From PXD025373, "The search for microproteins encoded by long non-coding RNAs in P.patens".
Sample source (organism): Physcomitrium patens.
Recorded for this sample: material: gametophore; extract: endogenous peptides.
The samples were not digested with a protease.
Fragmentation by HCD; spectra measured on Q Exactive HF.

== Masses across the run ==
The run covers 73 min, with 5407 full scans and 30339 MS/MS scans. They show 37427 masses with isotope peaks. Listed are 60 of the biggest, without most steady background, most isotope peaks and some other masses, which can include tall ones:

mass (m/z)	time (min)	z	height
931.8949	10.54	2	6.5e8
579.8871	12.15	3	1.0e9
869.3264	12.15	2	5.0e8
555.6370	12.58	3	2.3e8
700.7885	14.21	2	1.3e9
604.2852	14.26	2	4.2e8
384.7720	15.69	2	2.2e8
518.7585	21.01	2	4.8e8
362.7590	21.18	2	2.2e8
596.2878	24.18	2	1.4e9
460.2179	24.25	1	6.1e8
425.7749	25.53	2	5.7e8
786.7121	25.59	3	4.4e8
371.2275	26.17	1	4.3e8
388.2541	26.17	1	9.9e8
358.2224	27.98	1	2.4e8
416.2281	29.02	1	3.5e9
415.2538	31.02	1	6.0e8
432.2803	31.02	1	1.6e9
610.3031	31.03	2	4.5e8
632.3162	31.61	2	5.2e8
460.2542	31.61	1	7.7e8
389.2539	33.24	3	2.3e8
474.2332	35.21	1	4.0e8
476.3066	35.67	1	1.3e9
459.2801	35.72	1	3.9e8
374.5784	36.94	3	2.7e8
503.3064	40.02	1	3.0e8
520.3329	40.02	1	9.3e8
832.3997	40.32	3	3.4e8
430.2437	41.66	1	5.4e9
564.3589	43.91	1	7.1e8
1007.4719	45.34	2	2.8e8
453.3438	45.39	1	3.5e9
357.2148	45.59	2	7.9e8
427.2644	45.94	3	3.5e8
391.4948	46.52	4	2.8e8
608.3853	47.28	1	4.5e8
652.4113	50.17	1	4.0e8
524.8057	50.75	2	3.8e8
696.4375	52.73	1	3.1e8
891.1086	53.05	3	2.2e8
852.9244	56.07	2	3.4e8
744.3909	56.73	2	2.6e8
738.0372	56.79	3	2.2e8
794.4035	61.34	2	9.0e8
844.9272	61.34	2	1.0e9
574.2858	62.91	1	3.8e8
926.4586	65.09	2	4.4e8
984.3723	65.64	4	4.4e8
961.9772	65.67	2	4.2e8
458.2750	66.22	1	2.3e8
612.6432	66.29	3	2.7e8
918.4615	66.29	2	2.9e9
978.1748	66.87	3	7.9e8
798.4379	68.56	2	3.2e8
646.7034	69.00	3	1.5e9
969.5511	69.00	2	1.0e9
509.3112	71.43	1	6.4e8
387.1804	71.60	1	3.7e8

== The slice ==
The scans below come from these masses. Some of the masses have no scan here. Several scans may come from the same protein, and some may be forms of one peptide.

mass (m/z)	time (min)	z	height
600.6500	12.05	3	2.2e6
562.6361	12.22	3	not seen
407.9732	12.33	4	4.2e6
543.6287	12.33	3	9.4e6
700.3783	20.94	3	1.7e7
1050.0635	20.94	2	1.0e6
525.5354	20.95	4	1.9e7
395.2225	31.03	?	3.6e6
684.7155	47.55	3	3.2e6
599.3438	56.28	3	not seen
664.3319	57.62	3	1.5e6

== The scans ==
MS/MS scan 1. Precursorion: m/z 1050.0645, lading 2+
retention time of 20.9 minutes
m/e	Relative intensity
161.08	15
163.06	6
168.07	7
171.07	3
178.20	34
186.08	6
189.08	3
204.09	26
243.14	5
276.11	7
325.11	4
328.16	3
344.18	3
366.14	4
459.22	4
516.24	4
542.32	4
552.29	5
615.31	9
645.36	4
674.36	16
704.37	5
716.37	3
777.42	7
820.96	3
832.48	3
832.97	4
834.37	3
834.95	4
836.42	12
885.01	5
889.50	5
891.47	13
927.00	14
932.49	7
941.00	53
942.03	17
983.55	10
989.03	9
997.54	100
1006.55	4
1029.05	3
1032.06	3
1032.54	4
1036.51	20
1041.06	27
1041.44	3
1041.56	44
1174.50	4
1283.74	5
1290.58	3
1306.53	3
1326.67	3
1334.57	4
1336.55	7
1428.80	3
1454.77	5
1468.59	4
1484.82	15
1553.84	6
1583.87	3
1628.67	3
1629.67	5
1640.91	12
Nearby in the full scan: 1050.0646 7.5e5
Top hit: SENKGVGGSGPRVTKVGGNVIS (99%)
From: Inhibitor I9 domain-containing protein (LOC112275146, A0A2K1IN07)
Assignments: y7 645.36, y13 1283.74, y16 1484.82, y18 1640.91, y18^2+ 820.96, y19^2+ 885.01, y20^2+ 942.03, y21^2+ 1006.55, b4 459.22, b5 516.24, b6 615.31, b14 1326.67, b15 1454.77, b16 1553.84, b16^2+ 777.42, b19^2+ 891.47, b20^2+ 941.00, b21^2+ 997.54, b20-NH3^2+ 932.49, b21-NH3^2+ 989.03, p-H2O^2+ 1041.06, p-NH3^2+ 1041.56, int. NK 243.14, int. VGGN 328.16

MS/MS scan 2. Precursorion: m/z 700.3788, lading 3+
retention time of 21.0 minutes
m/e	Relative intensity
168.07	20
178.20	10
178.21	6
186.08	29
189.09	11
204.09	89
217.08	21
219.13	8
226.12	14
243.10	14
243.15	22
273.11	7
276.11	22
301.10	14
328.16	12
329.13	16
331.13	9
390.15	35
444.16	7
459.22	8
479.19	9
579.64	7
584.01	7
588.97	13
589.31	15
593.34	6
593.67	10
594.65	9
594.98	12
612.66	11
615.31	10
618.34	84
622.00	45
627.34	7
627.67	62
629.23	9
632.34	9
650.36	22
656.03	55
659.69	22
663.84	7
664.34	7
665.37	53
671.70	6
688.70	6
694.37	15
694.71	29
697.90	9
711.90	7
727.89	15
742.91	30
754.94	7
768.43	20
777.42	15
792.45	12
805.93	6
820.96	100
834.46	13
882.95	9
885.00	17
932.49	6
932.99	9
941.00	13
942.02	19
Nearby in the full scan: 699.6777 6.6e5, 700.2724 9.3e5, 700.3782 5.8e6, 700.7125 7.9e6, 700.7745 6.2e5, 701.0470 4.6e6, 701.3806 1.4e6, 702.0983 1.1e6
The same neutral mass as scan 1, in a different charge state and at about the same time. The peaks in common include that scan's b4, b6, b16^2+, b20^2+, y18^2+, y19^2+ and y20^2+.
Top hit: SENKGVGGSGPRVTKVGGNVIS (99%)
From: Inhibitor I9 domain-containing protein (LOC112275146, A0A2K1IN07)
Assignments: y2 219.13, y16^2+ 742.91, y17^2+ 792.45, y18^2+ 820.96, y19^2+ 885.00, y20^2+ 942.02, b2 217.08, b3 331.13, b4 459.22, b6 615.31, b14^2+ 663.84, b15^2+ 727.89, b16^2+ 777.42, b17^2+ 805.93, b20^2+ 941.00, y7-H2O 627.34, b19-NH3^2+ 882.95, b20-NH3^2+ 932.49, a2 189.09, p-H2O^3+ 694.37, p-NH3^3+ 694.71, int. VGGN 328.16, b14^2+ iso1 664.34, b20-NH3^2+ iso1 932.99

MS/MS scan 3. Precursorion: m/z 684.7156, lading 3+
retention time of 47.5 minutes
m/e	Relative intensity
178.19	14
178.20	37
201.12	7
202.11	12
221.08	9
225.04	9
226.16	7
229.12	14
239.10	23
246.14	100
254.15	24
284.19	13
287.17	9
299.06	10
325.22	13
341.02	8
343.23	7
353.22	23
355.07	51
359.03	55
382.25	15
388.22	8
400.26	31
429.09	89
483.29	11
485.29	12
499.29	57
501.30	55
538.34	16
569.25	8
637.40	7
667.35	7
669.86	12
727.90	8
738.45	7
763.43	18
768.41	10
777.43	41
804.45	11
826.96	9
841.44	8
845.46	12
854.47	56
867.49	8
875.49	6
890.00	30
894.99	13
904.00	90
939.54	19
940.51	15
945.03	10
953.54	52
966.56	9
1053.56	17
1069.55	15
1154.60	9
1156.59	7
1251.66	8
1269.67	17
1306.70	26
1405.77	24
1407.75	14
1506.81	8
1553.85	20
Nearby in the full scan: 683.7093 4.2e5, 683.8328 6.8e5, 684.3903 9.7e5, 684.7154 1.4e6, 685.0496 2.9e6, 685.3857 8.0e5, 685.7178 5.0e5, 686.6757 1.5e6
Top hit: SAKLTPDQVESLKGVPGVVQ (99%)
From: Inhibitor I9 domain-containing protein (LOC112275146, A0A2K1IN07)
Assignments: y2 246.14, y5 499.29, b3 287.17, b4 400.26, b5 501.30, b8 841.44, b9 940.51, b10 1069.55, b11 1156.59, b12 1269.67, b14^2+ 727.90, b15 1553.85, b15^2+ 777.43, b17^2+ 854.47, b18^2+ 904.00, b19^2+ 953.54, y2-NH3 229.12, y10-NH3 966.56, b4-H2O 382.25, b5-H2O 483.29, b12-H2O 1251.66, b17-H2O^2+ 845.46, b18-H2O^2+ 894.99, int. SL 201.12, int. GVP 254.15, int. KLT-H2O 325.22, int. KLT 343.23, int. VPGV 353.22, int. PDQVE 569.25

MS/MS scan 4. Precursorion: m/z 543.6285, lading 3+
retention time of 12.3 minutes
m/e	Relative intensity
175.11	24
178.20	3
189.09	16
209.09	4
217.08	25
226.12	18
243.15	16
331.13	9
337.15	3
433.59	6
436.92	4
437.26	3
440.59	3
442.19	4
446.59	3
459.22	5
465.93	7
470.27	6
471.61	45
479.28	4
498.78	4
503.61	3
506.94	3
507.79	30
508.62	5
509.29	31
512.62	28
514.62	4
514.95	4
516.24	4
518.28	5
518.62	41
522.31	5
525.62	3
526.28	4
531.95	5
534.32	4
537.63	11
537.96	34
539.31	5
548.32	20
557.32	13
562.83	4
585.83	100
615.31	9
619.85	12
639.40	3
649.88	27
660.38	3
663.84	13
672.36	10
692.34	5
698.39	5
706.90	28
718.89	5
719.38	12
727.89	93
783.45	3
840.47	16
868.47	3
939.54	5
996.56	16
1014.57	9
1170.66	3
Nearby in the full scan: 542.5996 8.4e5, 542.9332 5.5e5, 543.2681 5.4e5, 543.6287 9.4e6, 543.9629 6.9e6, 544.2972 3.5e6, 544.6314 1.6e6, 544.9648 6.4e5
Relative to scan 1, the neutral mass is about 470.25 Da lighter. The peaks in common include that scan's b4, b5 and b6. Shifted by that mass, divided by the ion's charge: scan 1's y7 to 175.11 (y2 here), y16 to 1014.57 (y11 here), y18 to 1170.66 (y13 here), y18^2+ to 585.83 (y13^2+ here), y19^2+ to 649.88 (y14^2+ here).
Top hit: SENKGVGGSGPRVTKVG (99%)
From: Inhibitor I9 domain-containing protein (LOC112275146, A0A2K1IN07)
Assignments: y2 175.11, y10^2+ 479.28, y11 1014.57, y11^2+ 507.79, y12^2+ 557.32, y13 1170.66, y13^2+ 585.83, y14^2+ 649.88, y14^3+ 433.59, y15^2+ 706.90, y15^3+ 471.61, y16^3+ 514.62, b2 217.08, b3 331.13, b4 459.22, b5 516.24, b6 615.31, b14^2+ 663.84, b15^2+ 727.89, y10-H2O 939.54, y10-H2O^2+ 470.27, y11-H2O 996.56, y11-H2O^2+ 498.78, y12-H2O^2+ 548.32, y15-NH3^2+ 698.39, b4-NH3 442.19, b15-H2O^2+ 718.89, b15-NH3^2+ 719.38, a2 189.09, p-H2O^3+ 537.63, p-NH3^3+ 537.96, int. NK 243.15, y16^3+ iso1 514.95

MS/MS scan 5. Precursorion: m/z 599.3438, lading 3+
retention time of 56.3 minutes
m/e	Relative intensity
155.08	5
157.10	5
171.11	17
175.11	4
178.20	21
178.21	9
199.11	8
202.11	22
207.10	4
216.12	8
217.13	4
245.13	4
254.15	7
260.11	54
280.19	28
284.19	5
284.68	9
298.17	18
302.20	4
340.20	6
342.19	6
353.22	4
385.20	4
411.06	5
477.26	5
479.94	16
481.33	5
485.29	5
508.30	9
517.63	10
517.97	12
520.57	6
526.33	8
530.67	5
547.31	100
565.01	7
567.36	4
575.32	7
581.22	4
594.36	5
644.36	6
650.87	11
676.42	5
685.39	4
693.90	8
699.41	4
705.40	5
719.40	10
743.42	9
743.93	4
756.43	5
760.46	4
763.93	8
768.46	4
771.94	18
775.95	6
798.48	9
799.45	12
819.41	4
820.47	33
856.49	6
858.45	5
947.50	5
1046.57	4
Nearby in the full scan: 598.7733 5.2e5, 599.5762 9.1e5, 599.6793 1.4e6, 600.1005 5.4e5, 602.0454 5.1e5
Top hit: GVPGVVQIVKDQVHHIA (99%)
From: Inhibitor I9 domain-containing protein (LOC112275146, A0A2K1IN07)
Assignments: y3 340.20, y4 477.26, y7 819.41, y8 947.50, y9 1046.57, y11^2+ 644.36, y12^2+ 693.90, y14^2+ 771.94, y15^2+ 820.47, y15^3+ 547.31, b2 157.10, b3 254.15, y12-NH3^2+ 685.39

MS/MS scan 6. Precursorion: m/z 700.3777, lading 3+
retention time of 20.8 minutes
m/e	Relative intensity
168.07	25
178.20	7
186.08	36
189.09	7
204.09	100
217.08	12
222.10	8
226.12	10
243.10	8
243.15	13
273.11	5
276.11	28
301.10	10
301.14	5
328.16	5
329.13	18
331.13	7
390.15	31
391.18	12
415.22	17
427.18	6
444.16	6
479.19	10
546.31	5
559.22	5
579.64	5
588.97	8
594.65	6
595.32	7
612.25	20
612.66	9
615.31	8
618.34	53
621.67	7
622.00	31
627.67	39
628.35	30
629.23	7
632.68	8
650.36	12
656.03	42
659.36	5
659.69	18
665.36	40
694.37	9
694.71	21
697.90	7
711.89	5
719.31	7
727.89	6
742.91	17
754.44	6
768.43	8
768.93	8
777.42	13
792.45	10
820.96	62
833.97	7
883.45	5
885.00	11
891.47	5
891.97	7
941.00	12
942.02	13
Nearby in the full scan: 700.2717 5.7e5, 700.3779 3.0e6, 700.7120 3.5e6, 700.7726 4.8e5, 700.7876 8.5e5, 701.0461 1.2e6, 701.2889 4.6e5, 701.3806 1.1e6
The same neutral mass as scan 1, at another charge and at about the same time. Recurring here: that scan's b6, b16^2+, b19^2+, b20^2+, y18^2+ and y19^2+.
Top hit: SENKGVGGSGPRVTKVGGNVIS (90%)
From: Inhibitor I9 domain-containing protein (LOC112275146, A0A2K1IN07)
Assignments: y16^2+ 742.91, y17^2+ 792.45, y18^2+ 820.96, y19^2+ 885.00, b2 217.08, b3 331.13, b6 615.31, b15^2+ 727.89, b16^2+ 777.42, b19^2+ 891.47, b20^2+ 941.00, y4-NH3 415.22, a2 189.09, p-H2O^3+ 694.37, p-NH3^3+ 694.71, int. VGGN 328.16, b19^2+ iso1 891.97

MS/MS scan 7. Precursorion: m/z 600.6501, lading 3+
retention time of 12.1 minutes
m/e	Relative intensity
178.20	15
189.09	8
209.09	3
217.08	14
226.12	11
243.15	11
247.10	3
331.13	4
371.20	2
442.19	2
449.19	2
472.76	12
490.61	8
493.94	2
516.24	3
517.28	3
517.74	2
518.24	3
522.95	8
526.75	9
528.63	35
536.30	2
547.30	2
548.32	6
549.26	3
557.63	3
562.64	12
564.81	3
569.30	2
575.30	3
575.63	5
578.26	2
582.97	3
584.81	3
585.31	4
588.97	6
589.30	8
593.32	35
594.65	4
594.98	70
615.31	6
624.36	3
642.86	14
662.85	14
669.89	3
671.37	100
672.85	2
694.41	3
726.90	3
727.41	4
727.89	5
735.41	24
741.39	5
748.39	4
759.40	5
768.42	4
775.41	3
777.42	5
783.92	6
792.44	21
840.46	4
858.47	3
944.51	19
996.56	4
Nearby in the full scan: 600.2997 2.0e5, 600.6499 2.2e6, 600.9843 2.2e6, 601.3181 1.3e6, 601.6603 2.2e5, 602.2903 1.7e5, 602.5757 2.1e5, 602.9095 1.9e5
Against scan 4, this peptide measures about 171.06 Da heavier. Recurring here: scan 4's b2, b3, b5, b6 and b15^2+. Shifted by that mass, divided by the ion's charge: that scan's y10^2+ to 564.81 (y12^2+ here), y11^2+ to 593.32 (y13^2+ here), y12^2+ to 642.86 (y14^2+ here), y13^2+ to 671.37 (y15^2+ here), y14^2+ to 735.41 (y16^2+ here).
Top hit: SENKGVGGSGPRVTKVGGN (99%)
From: Inhibitor I9 domain-containing protein (LOC112275146, A0A2K1IN07)
Assignments: y3 247.10, y11^2+ 536.30, y12^2+ 564.81, y13^2+ 593.32, y14^2+ 642.86, y15^2+ 671.37, y16^2+ 735.41, y16^3+ 490.61, y17^2+ 792.44, y17^3+ 528.63, b2 217.08, b3 331.13, b5 516.24, b6 615.31, b15^2+ 727.89, b16^2+ 777.42, y13-NH3^2+ 584.81, y15-NH3^2+ 662.85, y16-NH3^2+ 726.90, y17-NH3^2+ 783.92, b4-NH3 442.19, b16-H2O^2+ 768.42, a2 189.09, p-H2O^3+ 594.65, p-NH3^3+ 594.98, int. NK 243.15, y13-NH3^2+ iso1 585.31, y16-NH3^2+ iso1 727.41

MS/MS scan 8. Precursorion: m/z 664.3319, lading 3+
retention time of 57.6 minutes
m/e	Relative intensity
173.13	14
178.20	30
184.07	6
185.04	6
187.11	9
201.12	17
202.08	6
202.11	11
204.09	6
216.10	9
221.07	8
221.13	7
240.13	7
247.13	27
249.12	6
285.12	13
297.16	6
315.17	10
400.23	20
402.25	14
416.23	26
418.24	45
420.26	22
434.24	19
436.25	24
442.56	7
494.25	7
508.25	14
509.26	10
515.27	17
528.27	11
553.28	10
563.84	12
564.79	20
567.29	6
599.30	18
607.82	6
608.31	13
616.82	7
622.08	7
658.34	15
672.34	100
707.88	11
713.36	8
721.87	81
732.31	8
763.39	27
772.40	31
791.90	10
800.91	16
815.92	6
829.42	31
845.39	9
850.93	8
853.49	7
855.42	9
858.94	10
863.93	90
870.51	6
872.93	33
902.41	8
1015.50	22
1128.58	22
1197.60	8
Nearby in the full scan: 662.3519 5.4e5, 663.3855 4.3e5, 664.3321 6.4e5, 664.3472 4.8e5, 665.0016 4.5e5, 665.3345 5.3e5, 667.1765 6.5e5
Top hit: DVENHHLGILSQVTGGSLD (99%)
From: Inhibitor I9 domain-containing protein (LOC112275146, A0A2K1IN07)
Assignments: y2 247.13, b6 732.31, b7 845.39, b8 902.41, b9 1015.50, b9^2+ 508.25, b10 1128.58, b10^2+ 564.79, b11^2+ 608.31, b12^2+ 672.34, b13^2+ 721.87, b14^2+ 772.40, b15^2+ 800.91, b16^2+ 829.42, b17^2+ 872.93, y16-NH3^2+ 815.92, b11-H2O 1197.60, b11-H2O^2+ 599.30, b13-NH3^2+ 713.36, b14-H2O^2+ 763.39, b15-H2O^2+ 791.90, b17-H2O^2+ 863.93, a2 187.11, int. LS-CO 173.13, int. GGS-H2O 184.07, int. LS 201.12, int. GGS 202.08, int. SQ 216.10, int. SQV-H2O 297.16, int. SQV 315.17

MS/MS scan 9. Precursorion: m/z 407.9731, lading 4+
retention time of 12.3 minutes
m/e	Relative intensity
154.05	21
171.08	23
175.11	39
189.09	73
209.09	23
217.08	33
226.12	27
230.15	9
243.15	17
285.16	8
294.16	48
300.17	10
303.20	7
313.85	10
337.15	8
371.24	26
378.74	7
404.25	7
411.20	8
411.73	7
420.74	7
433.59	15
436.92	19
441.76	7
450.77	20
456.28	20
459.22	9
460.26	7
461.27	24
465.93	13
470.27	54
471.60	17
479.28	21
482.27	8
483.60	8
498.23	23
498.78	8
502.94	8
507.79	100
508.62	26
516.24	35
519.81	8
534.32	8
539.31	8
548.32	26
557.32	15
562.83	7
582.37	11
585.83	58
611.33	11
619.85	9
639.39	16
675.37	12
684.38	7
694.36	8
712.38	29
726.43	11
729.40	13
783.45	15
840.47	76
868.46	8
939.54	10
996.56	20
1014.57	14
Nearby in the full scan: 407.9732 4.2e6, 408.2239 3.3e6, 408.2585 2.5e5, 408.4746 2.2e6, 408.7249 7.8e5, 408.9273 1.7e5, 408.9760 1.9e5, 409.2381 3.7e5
The same neutral mass as scan 4, at another charge and at about the same time. The peaks in common include that scan's y2, y10^2+, y11, y11^2+, y12^2+, y13^2+, y14^3+ and y15^3+.
Top hit: SENKGVGGSGPRVTKVG (99%)
From: Inhibitor I9 domain-containing protein (LOC112275146, A0A2K1IN07)
Assignments: y2 175.11, y3 303.20, y4 404.25, y7^2+ 378.74, y9^2+ 450.77, y10^2+ 479.28, y11 1014.57, y11^2+ 507.79, y12^2+ 557.32, y13^2+ 585.83, y14^3+ 433.59, y15^3+ 471.60, b2 217.08, b4 459.22, b5 516.24, y9-H2O^2+ 441.76, y10-H2O 939.54, y10-H2O^2+ 470.27, y11-H2O 996.56, y11-H2O^2+ 498.78, y12-H2O^2+ 548.32, b5-H2O 498.23, a2 189.09, int. TK 230.15, int. NK 243.15, int. NKG 300.17, int. PRVTK 582.37

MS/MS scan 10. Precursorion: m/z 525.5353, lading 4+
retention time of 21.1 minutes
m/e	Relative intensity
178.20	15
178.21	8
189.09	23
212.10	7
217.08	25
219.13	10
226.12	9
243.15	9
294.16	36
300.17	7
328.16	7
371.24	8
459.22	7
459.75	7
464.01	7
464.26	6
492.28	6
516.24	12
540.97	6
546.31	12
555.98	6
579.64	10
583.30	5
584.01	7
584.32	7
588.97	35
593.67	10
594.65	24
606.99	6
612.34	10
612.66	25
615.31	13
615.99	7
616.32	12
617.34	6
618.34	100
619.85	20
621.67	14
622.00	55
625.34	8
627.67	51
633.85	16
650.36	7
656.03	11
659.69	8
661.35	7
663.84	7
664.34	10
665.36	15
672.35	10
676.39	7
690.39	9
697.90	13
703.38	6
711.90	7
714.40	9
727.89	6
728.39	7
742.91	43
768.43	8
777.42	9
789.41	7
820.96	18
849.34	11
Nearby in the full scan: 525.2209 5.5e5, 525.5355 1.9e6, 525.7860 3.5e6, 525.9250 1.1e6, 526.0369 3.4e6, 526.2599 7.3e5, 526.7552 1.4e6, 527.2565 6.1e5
Same neutral mass as scan 6, in a different charge state and at about the same time. Shared peaks include that scan's b2, b6, b15^2+, b16^2+, y16^2+ and y18^2+.
Top hit: SENKGVGGSGPRVTKVGGNVIS (99%)
From: Inhibitor I9 domain-containing protein (LOC112275146, A0A2K1IN07)
Assignments: y2 219.13, y15^2+ 714.40, y16^2+ 742.91, y18^2+ 820.96, b2 217.08, b4 459.22, b5 516.24, b6 615.31, b14^2+ 663.84, b15^2+ 727.89, b16^2+ 777.42, b19^3+ 594.65, b20^3+ 627.67, b21^3+ 665.36, a2 189.09, int. NKG 300.17, int. VGGN 328.16, b14^2+ iso1 664.34, b15^2+ iso1 728.39

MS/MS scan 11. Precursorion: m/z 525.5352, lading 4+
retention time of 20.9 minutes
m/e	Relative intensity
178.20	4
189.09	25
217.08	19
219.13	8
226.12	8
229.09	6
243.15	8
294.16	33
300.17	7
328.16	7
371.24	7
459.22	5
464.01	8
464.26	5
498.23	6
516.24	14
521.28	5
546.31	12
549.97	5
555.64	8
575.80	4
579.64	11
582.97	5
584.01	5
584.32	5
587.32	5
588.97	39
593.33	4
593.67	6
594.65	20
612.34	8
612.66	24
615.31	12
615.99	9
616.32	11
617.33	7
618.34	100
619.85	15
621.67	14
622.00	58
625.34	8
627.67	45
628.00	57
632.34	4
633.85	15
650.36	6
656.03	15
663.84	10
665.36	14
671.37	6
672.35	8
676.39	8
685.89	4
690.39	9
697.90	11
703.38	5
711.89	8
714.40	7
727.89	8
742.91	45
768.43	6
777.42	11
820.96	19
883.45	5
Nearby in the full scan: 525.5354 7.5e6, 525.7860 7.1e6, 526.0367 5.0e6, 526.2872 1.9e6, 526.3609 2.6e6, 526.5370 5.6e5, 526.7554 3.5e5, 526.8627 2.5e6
The same precursor as scan 10 and at about the same time. Recurring here: that scan's b16^2+, b19^3+, b20^3+, b21^3+, y2, y15^2+, y16^2+ and y18^2+.
Top hit: SENKGVGGSGPRVTKVGGNVIS (99%)
From: Inhibitor I9 domain-containing protein (LOC112275146, A0A2K1IN07)
Assignments: y2 219.13, y14^2+ 685.89, y15^2+ 714.40, y16^2+ 742.91, y18^2+ 820.96, y21^3+ 671.37, b2 217.08, b4 459.22, b5 516.24, b6 615.31, b14^2+ 663.84, b15^2+ 727.89, b16^2+ 777.42, b19^3+ 594.65, b20^3+ 627.67, b21^3+ 665.36, b5-H2O 498.23, b16-H2O^2+ 768.43, a2 189.09, a6 587.32, p-NH3^4+ 521.28, int. GGN 229.09, int. NKG 300.17, int. VGGN 328.16, b20^3+ iso1 628.00

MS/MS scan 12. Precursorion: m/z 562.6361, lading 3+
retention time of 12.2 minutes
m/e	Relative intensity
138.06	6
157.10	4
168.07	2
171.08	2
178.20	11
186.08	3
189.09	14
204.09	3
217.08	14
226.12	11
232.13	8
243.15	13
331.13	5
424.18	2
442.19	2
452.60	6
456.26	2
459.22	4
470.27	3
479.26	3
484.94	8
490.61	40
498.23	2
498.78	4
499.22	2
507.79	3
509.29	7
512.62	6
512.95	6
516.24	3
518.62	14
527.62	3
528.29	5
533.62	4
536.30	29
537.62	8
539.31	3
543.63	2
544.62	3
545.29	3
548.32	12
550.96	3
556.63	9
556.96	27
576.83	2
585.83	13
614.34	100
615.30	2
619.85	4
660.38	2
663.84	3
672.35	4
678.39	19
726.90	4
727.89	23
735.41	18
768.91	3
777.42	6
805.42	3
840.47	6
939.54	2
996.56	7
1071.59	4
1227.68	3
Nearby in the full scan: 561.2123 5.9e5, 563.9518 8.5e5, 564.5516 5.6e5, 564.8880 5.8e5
Compared with scan 4, this peptide measures about 57.02 Da heavier. The peaks in common include scan 4's b2, b3, b4, b5, b14^2+ and b15^2+. Shifted by that mass, divided by the ion's charge: that scan's y2 to 232.13 (y3 here), y10^2+ to 507.79 (y11^2+ here), y11 to 1071.59 (y12 here), y11^2+ to 536.30 (y12^2+ here), y12^2+ to 585.83 (y13^2+ here).
Top hit: SENKGVGGSGPRVTKVGG (99%)
From: Inhibitor I9 domain-containing protein (LOC112275146, A0A2K1IN07)
Assignments: y3 232.13, y11^2+ 507.79, y12 1071.59, y12^2+ 536.30, y13^2+ 585.83, y14 1227.68, y14^2+ 614.34, y15^2+ 678.39, y15^3+ 452.60, y16^2+ 735.41, y16^3+ 490.61, y17^3+ 533.62, b2 217.08, b3 331.13, b4 459.22, b5 516.24, b14^2+ 663.84, b15^2+ 727.89, b16^2+ 777.42, y10-H2O 939.54, y10-H2O^2+ 470.27, y11-H2O 996.56, y11-H2O^2+ 498.78, y13-H2O^2+ 576.83, y16-NH3^2+ 726.90, b4-NH3 442.19, b5-H2O 498.23, b5-NH3 499.22, b16-NH3^2+ 768.91, a2 189.09, p-H2O^3+ 556.63, p-NH3^3+ 556.96, int. GV 157.10, int. NK 243.15

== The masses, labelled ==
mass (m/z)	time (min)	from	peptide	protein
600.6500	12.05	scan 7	SENKGVGGSGPRVTKVGGN	Inhibitor I9 domain-containing protein (A0A2K1IN07)
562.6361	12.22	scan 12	SENKGVGGSGPRVTKVGG	Inhibitor I9 domain-containing protein (A0A2K1IN07)
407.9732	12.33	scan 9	SENKGVGGSGPRVTKVG	Inhibitor I9 domain-containing protein (A0A2K1IN07)
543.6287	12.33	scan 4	SENKGVGGSGPRVTKVG	Inhibitor I9 domain-containing protein (A0A2K1IN07)
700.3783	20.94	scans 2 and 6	SENKGVGGSGPRVTKVGGNVIS	Inhibitor I9 domain-containing protein (A0A2K1IN07)
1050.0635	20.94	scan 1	SENKGVGGSGPRVTKVGGNVIS	Inhibitor I9 domain-containing protein (A0A2K1IN07)
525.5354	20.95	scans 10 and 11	SENKGVGGSGPRVTKVGGNVIS	Inhibitor I9 domain-containing protein (A0A2K1IN07)
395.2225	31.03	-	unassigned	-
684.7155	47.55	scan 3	SAKLTPDQVESLKGVPGVVQ	Inhibitor I9 domain-containing protein (A0A2K1IN07)
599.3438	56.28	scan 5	GVPGVVQIVKDQVHHIA	Inhibitor I9 domain-containing protein (A0A2K1IN07)
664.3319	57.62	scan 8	DVENHHLGILSQVTGGSLD	Inhibitor I9 domain-containing protein (A0A2K1IN07)

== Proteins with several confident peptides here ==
- Scans 1, 2, 3, 4, 5, 6, 7, 8, 9, 10, 11 and 12: 7 peptides of Inhibitor I9 domain-containing protein (LOC112275146, A0A2K1IN07). These scans cover residues 70-88 and 106-157 of its 166 residues.